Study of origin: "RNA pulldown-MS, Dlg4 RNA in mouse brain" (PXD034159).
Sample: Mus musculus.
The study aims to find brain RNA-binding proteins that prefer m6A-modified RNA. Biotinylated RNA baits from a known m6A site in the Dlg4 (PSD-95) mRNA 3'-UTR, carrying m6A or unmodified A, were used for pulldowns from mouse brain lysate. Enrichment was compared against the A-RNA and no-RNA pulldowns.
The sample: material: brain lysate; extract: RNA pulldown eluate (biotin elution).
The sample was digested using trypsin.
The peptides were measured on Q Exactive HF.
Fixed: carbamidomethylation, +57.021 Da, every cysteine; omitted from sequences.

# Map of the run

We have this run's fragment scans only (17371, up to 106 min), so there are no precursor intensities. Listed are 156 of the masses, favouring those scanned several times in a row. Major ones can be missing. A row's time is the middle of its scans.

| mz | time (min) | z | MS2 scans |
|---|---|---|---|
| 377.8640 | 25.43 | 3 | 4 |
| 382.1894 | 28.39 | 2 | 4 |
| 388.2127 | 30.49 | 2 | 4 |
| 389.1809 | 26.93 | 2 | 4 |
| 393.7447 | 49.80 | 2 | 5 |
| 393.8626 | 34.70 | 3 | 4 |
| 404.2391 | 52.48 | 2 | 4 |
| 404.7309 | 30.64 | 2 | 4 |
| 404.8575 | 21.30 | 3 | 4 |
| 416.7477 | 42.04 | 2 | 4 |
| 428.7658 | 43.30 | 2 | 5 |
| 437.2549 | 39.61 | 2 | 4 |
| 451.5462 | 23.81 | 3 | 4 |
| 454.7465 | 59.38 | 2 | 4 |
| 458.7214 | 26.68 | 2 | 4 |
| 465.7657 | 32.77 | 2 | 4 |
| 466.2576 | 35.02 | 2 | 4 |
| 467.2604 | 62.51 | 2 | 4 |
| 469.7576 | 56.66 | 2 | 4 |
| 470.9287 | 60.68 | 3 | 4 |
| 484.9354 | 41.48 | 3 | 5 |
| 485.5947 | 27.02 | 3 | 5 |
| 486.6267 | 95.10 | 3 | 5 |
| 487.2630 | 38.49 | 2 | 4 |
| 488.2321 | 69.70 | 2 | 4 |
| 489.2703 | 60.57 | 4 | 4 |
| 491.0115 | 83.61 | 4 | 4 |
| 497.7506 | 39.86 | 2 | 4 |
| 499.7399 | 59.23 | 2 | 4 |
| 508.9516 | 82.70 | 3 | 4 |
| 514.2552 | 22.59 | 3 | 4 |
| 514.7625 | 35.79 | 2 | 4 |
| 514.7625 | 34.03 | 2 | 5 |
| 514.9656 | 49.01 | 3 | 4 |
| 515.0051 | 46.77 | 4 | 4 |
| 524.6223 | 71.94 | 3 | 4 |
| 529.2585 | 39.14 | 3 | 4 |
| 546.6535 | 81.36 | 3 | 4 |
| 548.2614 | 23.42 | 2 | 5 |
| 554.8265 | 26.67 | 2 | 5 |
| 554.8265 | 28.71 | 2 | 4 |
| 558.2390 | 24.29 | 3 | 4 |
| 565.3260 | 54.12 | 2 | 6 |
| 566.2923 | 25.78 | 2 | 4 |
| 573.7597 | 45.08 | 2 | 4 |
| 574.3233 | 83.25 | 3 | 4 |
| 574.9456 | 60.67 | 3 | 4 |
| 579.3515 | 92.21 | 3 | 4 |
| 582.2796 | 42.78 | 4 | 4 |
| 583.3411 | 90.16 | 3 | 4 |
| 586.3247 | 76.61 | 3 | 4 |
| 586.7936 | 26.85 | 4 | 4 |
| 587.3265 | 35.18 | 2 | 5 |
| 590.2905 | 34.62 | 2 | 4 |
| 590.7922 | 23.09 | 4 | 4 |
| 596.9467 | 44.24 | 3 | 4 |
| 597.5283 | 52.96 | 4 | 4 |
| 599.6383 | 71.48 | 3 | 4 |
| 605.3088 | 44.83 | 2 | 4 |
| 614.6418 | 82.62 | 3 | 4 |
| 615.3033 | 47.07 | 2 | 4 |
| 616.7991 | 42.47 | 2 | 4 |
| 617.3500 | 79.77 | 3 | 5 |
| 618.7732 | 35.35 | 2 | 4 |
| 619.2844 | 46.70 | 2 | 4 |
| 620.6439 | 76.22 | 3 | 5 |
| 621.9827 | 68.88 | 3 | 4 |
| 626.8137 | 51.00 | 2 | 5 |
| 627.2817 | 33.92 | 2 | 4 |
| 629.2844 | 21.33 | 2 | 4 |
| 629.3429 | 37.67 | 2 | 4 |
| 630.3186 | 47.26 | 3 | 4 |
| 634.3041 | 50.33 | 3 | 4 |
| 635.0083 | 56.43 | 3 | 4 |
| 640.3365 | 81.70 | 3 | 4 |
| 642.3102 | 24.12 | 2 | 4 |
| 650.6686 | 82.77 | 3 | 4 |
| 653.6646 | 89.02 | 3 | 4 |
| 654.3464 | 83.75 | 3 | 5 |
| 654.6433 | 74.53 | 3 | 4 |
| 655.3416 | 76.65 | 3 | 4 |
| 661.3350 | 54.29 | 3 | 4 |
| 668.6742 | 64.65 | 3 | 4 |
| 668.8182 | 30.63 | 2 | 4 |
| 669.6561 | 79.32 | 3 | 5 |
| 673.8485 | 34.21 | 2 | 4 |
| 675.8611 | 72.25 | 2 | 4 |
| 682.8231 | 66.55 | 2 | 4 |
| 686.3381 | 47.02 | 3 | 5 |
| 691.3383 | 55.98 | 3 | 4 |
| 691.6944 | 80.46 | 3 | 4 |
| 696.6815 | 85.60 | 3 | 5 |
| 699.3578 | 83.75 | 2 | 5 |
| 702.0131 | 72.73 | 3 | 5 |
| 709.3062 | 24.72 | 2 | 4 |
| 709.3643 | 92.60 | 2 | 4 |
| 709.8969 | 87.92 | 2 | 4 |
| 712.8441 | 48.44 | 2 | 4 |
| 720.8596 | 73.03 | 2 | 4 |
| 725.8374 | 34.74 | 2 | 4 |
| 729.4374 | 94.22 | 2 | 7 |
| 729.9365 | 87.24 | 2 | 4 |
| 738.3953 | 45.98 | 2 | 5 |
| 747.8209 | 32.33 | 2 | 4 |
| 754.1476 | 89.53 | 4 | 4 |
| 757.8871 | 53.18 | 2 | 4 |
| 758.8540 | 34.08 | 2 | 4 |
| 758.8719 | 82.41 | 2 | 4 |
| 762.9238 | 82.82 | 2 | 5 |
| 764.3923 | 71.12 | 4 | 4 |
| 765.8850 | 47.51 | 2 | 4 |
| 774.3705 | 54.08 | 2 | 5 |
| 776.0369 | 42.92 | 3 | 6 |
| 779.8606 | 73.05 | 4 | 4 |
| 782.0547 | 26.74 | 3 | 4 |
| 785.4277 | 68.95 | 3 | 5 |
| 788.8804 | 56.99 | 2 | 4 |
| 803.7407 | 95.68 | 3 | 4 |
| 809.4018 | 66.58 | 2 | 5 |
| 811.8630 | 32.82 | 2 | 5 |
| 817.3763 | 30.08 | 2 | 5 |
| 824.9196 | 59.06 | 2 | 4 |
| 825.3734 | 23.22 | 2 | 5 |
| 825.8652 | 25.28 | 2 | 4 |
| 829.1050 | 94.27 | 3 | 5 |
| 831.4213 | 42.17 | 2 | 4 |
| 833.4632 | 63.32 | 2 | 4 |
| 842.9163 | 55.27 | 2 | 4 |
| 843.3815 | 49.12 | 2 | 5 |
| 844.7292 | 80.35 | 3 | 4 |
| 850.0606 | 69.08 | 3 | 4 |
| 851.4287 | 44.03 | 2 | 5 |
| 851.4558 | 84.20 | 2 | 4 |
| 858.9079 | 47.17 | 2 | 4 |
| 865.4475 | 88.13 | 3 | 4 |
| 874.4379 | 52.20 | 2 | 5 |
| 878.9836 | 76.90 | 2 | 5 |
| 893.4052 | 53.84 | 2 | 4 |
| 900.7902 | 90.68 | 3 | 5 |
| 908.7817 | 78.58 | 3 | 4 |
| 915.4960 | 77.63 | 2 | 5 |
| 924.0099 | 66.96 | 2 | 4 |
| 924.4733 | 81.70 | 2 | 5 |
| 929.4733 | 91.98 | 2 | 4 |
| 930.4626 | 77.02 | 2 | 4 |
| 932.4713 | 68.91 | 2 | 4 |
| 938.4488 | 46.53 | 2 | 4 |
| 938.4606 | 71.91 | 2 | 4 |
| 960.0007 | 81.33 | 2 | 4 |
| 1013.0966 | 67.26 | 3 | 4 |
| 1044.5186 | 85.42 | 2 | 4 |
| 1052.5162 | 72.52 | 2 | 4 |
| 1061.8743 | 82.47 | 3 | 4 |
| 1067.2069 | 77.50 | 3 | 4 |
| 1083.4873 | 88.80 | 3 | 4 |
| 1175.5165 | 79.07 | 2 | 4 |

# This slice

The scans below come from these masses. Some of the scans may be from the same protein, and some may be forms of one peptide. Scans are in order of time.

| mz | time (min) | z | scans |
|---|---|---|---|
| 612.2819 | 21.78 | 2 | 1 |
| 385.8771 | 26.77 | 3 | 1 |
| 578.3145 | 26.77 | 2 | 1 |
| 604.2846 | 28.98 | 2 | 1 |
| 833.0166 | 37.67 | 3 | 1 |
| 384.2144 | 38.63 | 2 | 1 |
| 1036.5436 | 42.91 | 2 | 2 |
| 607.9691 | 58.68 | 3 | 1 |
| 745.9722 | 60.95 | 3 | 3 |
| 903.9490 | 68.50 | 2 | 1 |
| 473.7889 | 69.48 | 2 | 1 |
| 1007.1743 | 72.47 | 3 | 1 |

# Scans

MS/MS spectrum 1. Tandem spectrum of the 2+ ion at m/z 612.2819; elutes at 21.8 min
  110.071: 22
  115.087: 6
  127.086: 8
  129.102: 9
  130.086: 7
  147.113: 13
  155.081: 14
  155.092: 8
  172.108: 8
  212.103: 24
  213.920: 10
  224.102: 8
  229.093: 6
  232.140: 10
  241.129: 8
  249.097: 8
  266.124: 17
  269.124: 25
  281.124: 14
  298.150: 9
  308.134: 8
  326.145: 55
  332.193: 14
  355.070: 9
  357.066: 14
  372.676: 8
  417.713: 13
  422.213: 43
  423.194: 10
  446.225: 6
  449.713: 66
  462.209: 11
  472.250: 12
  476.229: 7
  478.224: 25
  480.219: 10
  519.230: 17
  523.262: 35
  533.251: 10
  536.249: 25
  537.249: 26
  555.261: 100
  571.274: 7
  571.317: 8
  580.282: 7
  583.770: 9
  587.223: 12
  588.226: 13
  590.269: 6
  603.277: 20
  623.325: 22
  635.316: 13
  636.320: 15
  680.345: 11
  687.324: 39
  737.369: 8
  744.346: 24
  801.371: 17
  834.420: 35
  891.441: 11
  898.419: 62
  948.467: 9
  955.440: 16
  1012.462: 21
Call: GGPGGPGGPGGPM[+15.9949]GR (very strong)
From: RNA-binding protein EWS (Ewsr1, Q61545)
Peak annotations: 127.086 is GP-CO internal; 155.081 is GP internal; 212.103 is b3; 232.140 is y2; 241.129 is a4; 269.124 is b4; 298.150 is a5; 308.134 is b5-H2O; 326.145 is b5; 372.676 is y8(2+); 417.713 is y10-CH4SO(2+); 423.194 is b6; 446.225 is y11-CH4SO(2+); 449.713 is y10(2+); 462.209 is b7-H2O; 476.229 is y4; 478.224 is y11(2+); 480.219 is b7; 519.230 is b8-H2O; 523.262 is y13-CH4SO(2+); 533.251 is y5; 555.261 is y13(2+); 580.282 is precursor-CH4SO(2+); 583.770 is y14(2+); 590.269 is y6; 603.277 is precursor-H2O(2+); 623.325 is y7-CH4SO; 680.345 is y8-CH4SO; 687.324 is y7; 737.369 is y9-CH4SO; 744.346 is y8; 801.371 is y9; 834.420 is y10-CH4SO; 891.441 is y11-CH4SO; 898.419 is y10; 948.467 is y12-CH4SO; 955.440 is y11; 1012.462 is y12

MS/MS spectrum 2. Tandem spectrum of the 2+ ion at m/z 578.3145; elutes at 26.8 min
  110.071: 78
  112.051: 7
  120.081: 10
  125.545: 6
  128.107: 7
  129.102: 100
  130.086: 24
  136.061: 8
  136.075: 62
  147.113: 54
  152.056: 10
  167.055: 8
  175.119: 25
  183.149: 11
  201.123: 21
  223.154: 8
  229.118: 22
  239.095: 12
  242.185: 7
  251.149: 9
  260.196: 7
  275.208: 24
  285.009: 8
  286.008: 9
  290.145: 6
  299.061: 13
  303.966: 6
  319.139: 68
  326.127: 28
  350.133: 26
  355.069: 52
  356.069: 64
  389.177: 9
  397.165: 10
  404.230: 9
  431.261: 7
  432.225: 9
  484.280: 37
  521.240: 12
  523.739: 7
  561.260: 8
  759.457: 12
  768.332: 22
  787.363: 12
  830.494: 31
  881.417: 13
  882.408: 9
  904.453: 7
Call: MGHALEEIKK (very strong)
From: KH domain-containing, RNA-binding, signal transduction-associated protein 3 (Khdrbs3, Q9R226)
Peak annotations: 110.071 is imm. H; 129.102 is y1-H2O; 130.086 is y1-NH3; 147.113 is y1; 275.208 is y2; 326.127 is b3; 397.165 is b4; 484.280 is y8(2+); 759.457 is y6; 768.332 is b7; 830.494 is y7; 881.417 is b8

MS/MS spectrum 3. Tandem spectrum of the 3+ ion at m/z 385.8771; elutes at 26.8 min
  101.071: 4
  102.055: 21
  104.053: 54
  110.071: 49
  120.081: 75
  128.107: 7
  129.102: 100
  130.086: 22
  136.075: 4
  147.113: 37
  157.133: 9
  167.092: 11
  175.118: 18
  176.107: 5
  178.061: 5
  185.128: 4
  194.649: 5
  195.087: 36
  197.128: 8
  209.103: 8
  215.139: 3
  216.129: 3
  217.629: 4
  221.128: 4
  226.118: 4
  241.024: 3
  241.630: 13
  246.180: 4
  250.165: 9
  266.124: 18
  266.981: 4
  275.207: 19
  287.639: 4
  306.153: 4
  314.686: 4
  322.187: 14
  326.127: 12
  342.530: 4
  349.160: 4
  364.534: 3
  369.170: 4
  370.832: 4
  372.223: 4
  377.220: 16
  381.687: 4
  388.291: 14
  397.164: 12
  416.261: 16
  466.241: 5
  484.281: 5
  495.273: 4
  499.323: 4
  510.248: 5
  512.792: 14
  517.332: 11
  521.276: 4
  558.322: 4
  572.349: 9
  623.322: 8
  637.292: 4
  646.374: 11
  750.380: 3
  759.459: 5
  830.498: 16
The same neutral mass as scan 2, at another charge and at about the same time. The peaks in common include that scan's b3, b4, y1, y2, y6, y7 and y8(2+).
Call: MGHALEEIKK (very strong)
From: KH domain-containing, RNA-binding, signal transduction-associated protein 3 (Khdrbs3, Q9R226)
Peak annotations: 102.055 is imm. E; 104.053 is imm. M; 110.071 is imm. H; 129.102 is y1-H2O; 130.086 is y1-NH3; 147.113 is y1; 194.649 is y3(2+); 250.165 is y4-H2O(2+); 266.124 is GHA internal; 275.207 is y2; 314.686 is y5-H2O(2+); 322.187 is HAL internal; 326.127 is b3; 369.170 is a4; 388.291 is y3; 397.164 is b4; 484.281 is y8(2+); 499.323 is y4-H2O; 510.248 is b5; 512.792 is y9(2+); 517.332 is y4; 646.374 is y5; 759.459 is y6; 830.498 is y7

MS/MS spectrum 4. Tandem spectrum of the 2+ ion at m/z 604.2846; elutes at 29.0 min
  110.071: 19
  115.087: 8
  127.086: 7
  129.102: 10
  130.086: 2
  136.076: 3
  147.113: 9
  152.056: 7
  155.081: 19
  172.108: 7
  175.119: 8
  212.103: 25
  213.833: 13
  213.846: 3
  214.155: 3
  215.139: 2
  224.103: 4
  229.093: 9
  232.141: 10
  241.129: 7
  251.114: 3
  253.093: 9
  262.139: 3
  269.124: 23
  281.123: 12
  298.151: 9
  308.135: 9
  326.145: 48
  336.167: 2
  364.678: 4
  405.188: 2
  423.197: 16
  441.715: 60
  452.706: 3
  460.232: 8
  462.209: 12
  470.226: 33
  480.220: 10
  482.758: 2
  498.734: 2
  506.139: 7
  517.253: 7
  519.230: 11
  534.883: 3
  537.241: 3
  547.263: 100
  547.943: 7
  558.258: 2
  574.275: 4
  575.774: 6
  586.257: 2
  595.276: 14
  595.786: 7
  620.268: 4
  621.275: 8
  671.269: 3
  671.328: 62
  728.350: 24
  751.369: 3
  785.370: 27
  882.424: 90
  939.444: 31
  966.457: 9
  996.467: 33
Compared with scan 1, this peptide measures about 15.99 Da lighter. Recurring here: that scan's b3, b4, b5, b6, b7 and y2. Shifted by that mass: scan 1's y4 to 460.232, y5 to 517.253, y6 to 574.275, y7 to 671.328, y8 to 728.350.
Call: GGPGGPGGPGGPMGR (very strong)
From: RNA-binding protein EWS (Ewsr1, Q61545)
Peak annotations: 127.086 is GP-CO internal; 155.081 is GP internal; 175.119 is y1; 212.103 is b3; 232.141 is y2; 241.129 is a4; 251.114 is b4-H2O; 269.124 is b4; 298.151 is a5; 308.135 is b5-H2O; 326.145 is b5; 336.167 is y7(2+); 364.678 is y8(2+); 405.188 is b6-H2O; 423.197 is b6; 441.715 is y10(2+); 460.232 is y4; 462.209 is b7-H2O; 470.226 is y11(2+); 480.220 is b7; 498.734 is y12(2+); 517.253 is y5; 519.230 is b8-H2O; 537.241 is b8; 547.263 is y13(2+); 574.275 is y6; 575.774 is y14(2+); 595.276 is precursor-H2O(2+); 671.328 is y7; 728.350 is y8; 785.370 is y9; 882.424 is y10; 939.444 is y11; 996.467 is y12

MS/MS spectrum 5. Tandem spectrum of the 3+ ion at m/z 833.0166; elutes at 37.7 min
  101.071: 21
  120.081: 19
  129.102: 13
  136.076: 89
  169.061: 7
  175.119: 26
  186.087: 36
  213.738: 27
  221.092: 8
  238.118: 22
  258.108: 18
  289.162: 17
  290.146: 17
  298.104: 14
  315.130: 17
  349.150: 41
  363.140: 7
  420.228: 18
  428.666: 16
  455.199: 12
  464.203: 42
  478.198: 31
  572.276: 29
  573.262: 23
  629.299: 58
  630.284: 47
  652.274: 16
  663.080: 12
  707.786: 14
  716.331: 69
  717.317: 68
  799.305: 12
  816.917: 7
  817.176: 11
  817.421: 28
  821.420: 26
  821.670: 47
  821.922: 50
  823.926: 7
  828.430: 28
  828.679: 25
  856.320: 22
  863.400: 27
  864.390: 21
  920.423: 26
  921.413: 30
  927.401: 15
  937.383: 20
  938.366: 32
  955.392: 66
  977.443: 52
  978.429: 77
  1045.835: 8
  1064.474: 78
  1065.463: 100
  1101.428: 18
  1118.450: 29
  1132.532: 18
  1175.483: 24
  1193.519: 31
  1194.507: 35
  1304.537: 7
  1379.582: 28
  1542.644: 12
Call: QDHPSSM[+15.9949]GVYGQ[+0.9840]ESGGFSGPGENR (moderate) or QDHPSSM[+15.9949]GVYGQESGGFSGPGEN[+0.9840]R (very weak) or QDHPSSM[+15.9949]GVYGQESGGFSGPGENR as its M+1 isotope (very weak)
From: RNA-binding protein EWS (Ewsr1, Q61545)
Peak annotations for the first candidate: 101.071 is a1; 120.081 is imm. F; 136.076 is imm. Y; 175.119 is y1; 221.092 is YG internal; 238.118 is y4(2+); 289.162 is y2; 349.150 is SGGF internal; 363.140 is b3-H2O; 428.666 is b8(2+); 572.276 is y5; 629.299 is y6; 652.274 is b6; 716.331 is y7; 799.305 is b7; 856.320 is b8; 863.400 is y8; 920.423 is y9; 927.401 is a9; 937.383 is b9-H2O; 938.366 is b9-NH3; 955.392 is b9; 977.443 is y10; 1064.474 is y11; 1101.428 is b10-NH3; 1118.450 is b10; 1175.483 is b11; 1193.519 is y12; 1379.582 is y14; 1542.644 is y15

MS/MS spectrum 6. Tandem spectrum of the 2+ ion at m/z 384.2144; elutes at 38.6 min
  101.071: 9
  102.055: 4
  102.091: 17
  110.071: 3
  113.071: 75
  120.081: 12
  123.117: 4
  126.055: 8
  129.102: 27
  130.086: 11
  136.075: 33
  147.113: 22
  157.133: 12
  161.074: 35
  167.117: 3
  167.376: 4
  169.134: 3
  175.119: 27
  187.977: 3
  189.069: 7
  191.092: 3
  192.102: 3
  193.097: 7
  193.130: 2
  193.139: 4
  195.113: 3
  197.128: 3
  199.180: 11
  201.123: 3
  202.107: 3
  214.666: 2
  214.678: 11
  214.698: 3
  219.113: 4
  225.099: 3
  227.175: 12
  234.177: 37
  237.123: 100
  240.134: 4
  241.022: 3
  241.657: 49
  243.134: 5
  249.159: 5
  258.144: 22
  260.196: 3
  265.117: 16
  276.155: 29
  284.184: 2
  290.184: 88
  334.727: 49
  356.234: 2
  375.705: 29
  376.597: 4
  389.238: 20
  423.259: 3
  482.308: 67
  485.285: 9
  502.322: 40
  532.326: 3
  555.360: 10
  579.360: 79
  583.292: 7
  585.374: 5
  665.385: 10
Call: GMPPPLR (moderate)
From: RNA-binding protein EWS (Ewsr1, Q61545), if the peptide is right
Peak annotations: 161.074 is a2; 175.119 is y1; 189.069 is b2; 241.657 is y4(2+); 290.184 is y5(2+); 375.705 is precursor-NH3(2+); 482.308 is y4; 579.360 is y5

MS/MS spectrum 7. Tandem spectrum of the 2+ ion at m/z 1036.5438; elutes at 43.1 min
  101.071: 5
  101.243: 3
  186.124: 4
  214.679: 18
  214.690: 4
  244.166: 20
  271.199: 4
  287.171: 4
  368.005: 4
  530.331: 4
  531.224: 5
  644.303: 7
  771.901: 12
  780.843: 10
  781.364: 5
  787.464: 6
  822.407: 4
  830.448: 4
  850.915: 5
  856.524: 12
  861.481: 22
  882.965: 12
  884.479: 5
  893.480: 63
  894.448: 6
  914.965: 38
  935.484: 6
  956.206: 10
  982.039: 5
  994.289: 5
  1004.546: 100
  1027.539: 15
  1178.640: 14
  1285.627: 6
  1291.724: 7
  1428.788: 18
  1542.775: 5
Call: TGQPM[+15.9949]IHIYLDKETGKPK (very strong)
From: RNA-binding protein EWS (Ewsr1, Q61545)
Peak annotations: 101.071 is imm. Q; 186.124 is GK internal; 244.166 is y2; 287.171 is TGK internal; 530.331 is y5; 531.224 is b5; 644.303 is b6; 781.364 is b7; 787.464 is y7; 822.407 is b14(2+); 830.448 is b8-CH4SO; 850.915 is b15(2+); 861.481 is y15-CH4SO(2+); 884.479 is y8-H2O; 893.480 is y15(2+); 894.448 is b8; 914.965 is b16(2+); 1004.546 is precursor-CH4SO(2+); 1027.539 is precursor-H2O(2+); 1178.640 is y10; 1285.627 is b11; 1291.724 is y11; 1428.788 is y12; 1542.775 is b13

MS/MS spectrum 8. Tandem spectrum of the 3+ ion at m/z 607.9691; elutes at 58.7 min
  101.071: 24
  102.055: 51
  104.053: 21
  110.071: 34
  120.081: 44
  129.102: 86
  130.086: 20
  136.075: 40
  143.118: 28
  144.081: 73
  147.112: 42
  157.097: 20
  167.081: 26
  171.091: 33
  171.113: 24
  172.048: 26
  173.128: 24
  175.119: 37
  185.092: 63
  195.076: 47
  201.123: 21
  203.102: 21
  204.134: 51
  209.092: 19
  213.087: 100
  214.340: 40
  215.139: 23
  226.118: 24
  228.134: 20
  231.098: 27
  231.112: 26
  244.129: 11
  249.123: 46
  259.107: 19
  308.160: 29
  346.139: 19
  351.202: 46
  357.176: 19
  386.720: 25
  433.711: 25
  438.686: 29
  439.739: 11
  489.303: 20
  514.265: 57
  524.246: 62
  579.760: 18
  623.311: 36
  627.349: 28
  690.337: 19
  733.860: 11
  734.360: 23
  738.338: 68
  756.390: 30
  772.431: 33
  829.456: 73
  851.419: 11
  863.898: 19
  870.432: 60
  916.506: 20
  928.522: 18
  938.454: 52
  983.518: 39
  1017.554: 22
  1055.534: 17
Call: QFASQANM[+15.9949]VGPWIQTK (strong)
From: Alpha-actinin-4 (Actn4, P57780)
Peak annotations: 101.071 is a1; 104.053 is imm. M; 120.081 is imm. F; 129.102 is y1-H2O; 130.086 is y1-NH3; 147.112 is y1; 259.107 is b2-NH3; 386.720 is y6(2+); 489.303 is y4; 772.431 is y6; 829.456 is y7; 928.522 is y8
Probable co-eluting peptide: EFSIDVGYER/2 at m/z 607.79, with 175.119 is y1; 524.246 is y4; 623.311 is y5; 738.338 is y6; 851.419 is y7; 938.454 is y8

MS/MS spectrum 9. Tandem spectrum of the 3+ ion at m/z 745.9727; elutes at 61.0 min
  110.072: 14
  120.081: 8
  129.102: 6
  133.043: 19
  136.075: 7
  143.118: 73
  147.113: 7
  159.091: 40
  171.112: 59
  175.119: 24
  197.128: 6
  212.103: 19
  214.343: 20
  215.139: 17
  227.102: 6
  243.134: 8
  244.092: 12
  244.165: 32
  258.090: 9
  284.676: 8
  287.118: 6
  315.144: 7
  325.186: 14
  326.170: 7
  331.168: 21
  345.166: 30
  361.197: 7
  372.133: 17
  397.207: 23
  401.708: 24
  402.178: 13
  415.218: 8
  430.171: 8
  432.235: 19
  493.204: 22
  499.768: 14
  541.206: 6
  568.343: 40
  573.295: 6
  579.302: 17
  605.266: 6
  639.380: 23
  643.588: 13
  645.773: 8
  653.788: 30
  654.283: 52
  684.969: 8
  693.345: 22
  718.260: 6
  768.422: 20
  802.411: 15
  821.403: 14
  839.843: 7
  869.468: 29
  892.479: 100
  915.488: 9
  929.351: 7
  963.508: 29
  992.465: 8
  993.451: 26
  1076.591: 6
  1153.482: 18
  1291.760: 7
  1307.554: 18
Call: AGDWQCPNPGCGN[+0.9840]QNFAWR (strong)
From: RNA-binding protein EWS (Ewsr1, Q61545)
Peak annotations: 120.081 is imm. F; 133.043 is imm. C(cam); 159.091 is imm. W; 175.119 is y1; 244.092 is b3; 361.197 is y2; 372.133 is CPN internal; 402.178 is a4; 430.171 is b4; 432.235 is y3; 541.206 is b5-NH3; 579.302 is y4; 645.773 is y11-NH3(2+); 654.283 is y11(2+); 693.345 is y5; 718.260 is b6; 821.403 is y6; 839.843 is y14(2+); 929.351 is b8; 993.451 is y8; 1153.482 is y9; 1307.554 is y11

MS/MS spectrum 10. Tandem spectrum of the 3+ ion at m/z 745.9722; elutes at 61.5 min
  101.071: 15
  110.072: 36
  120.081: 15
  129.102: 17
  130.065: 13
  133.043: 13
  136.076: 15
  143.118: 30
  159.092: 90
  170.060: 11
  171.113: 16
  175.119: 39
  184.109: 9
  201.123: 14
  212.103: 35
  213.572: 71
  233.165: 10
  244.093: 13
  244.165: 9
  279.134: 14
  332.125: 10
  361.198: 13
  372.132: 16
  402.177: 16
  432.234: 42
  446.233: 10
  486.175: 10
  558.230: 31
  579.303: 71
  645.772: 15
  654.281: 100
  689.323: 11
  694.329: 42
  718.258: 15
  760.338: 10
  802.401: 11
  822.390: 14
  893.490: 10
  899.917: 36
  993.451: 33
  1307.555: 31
The same precursor as scan 9. A modification may sit on another residue here, which would move the fragments between the two sites. Shared peaks include that scan's b6, y1, y2, y3, y4, y8, y11 and y11(2+).
Call: AGDWQCPNPGCGNQN[+0.9840]FAWR (very strong)
From: RNA-binding protein EWS (Ewsr1, Q61545)
Peak annotations: 101.071 is a2; 120.081 is imm. F; 133.043 is imm. C(cam); 159.092 is imm. W; 175.119 is y1; 184.109 is PN-CO internal; 212.103 is PN internal; 244.093 is b3; 361.198 is y2; 372.132 is CPN internal; 432.234 is y3; 486.175 is PGCGN internal; 558.230 is b5; 579.303 is y4; 645.772 is y11-NH3(2+); 654.281 is y11(2+); 694.329 is y5; 718.258 is b6; 822.390 is y6; 993.451 is y8; 1307.555 is y11

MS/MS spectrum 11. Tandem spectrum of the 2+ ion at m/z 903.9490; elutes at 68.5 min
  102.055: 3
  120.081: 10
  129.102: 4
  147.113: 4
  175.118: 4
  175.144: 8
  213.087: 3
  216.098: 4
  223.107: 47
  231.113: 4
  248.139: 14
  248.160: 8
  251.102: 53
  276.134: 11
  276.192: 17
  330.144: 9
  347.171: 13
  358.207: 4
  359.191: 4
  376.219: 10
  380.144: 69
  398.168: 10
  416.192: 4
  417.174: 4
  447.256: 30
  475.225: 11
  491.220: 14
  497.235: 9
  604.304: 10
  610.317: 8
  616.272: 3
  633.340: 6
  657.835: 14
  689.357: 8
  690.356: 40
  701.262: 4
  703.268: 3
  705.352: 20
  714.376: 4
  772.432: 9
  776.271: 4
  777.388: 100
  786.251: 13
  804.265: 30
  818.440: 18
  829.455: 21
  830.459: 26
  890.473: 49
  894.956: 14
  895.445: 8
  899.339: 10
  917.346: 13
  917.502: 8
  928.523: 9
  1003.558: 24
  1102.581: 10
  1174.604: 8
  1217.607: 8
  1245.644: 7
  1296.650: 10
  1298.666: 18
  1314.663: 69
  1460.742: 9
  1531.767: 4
Compared with scan 8, the neutral mass is about 15.00 Da lighter. Shared peaks include scan 8's y1, y6, y7 and y8.
Call: QFASQAN[+0.9840]MVGPWIQTK (strong)
From: Alpha-actinin-4 (Actn4, P57780)
Peak annotations: 120.081 is imm. F; 129.102 is y1-H2O; 147.113 is y1; 248.139 is a2; 248.160 is y2; 276.134 is b2; 330.144 is b3-NH3; 347.171 is b3; 358.207 is y3-H2O; 359.191 is y3-NH3; 376.219 is y3; 416.192 is b4-H2O; 417.174 is b4-NH3; 616.272 is b6-NH3; 772.432 is y6; 829.455 is y7; 928.523 is y8; 1174.604 is y10; 1531.767 is y14

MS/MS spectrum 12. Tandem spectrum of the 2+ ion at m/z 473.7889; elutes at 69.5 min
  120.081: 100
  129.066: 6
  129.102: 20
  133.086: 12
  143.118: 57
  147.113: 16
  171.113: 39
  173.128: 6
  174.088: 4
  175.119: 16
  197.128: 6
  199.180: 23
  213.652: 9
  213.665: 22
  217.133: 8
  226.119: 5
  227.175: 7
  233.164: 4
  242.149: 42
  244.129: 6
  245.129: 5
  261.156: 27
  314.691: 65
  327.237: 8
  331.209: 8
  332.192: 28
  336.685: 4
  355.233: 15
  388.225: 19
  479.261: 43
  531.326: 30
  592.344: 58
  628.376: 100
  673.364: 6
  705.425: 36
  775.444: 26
Call: AGLLIFANK (strong)
From: ADP-ribosylation factor-like protein 5A (Arl5a, Q80ZU0)
Peak annotations: 120.081 is imm. F; 129.066 is b2; 129.102 is y1-H2O; 143.118 is GL-CO internal; 147.113 is y1; 171.113 is GL internal; 199.180 is LL-CO internal; 227.175 is LL internal; 242.149 is b3; 244.129 is y2-NH3; 261.156 is y2; 327.237 is a4; 332.192 is y3; 355.233 is b4; 479.261 is y4; 592.344 is y5; 705.425 is y6

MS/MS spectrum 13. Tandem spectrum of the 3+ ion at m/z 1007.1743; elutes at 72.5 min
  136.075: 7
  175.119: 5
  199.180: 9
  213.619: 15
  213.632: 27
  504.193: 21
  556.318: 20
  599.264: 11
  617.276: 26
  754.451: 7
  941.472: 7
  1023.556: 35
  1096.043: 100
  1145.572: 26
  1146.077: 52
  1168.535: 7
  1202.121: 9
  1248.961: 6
Call: SSEEALIVPPDAVAVDCKDPGDVVPVGQR (strong)
From: Integral membrane protein 2B (Itm2b, O89051)
Peak annotations: 175.119 is y1; 504.193 is b5; 556.318 is y5; 599.264 is b6-H2O; 617.276 is b6; 754.451 is y7; 941.472 is b18(2+); 1023.556 is y10; 1096.043 is y21(2+); 1145.572 is y22(2+); 1146.077 is y22(2+) isotope; 1202.121 is y23(2+)

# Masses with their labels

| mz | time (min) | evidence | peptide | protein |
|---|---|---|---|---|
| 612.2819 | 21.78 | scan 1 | GGPGGPGGPGGPM[+15.9949]GR | Ewsr1 |
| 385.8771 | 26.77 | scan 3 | MGHALEEIKK | Khdrbs3 |
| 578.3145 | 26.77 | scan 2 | MGHALEEIKK | Khdrbs3 |
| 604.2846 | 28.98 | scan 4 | GGPGGPGGPGGPMGR | Ewsr1 |
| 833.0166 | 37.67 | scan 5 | QDHPSSM[+15.9949]GVYGQ[+0.9840]ESGGFSGPGENR (modification uncertain) | Ewsr1 |
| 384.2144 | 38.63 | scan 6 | GMPPPLR (uncertain) | Ewsr1, if the peptide is right |
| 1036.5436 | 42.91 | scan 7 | TGQPM[+15.9949]IHIYLDKETGKPK | Ewsr1 |
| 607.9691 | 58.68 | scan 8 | QFASQANM[+15.9949]VGPWIQTK | Actn4 |
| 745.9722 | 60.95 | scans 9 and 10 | AGDWQCPNPGCGNQN[+0.9840]FAWR | Ewsr1 |
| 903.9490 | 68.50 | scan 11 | QFASQAN[+0.9840]MVGPWIQTK | Actn4 |
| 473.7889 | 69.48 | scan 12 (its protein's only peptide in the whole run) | AGLLIFANK | Arl5a (rests on one peptide) |
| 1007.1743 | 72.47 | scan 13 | SSEEALIVPPDAVAVDCKDPGDVVPVGQR | Itm2b |

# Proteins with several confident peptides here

- Scans 1, 4, 5, 7, 9 and 10: 4 peptides of RNA-binding protein EWS (Ewsr1, Q61545). These scans cover residues 269-292, 392-409, 471-485 and 518-536 of its 655 residues. Scan 6 may belong here too.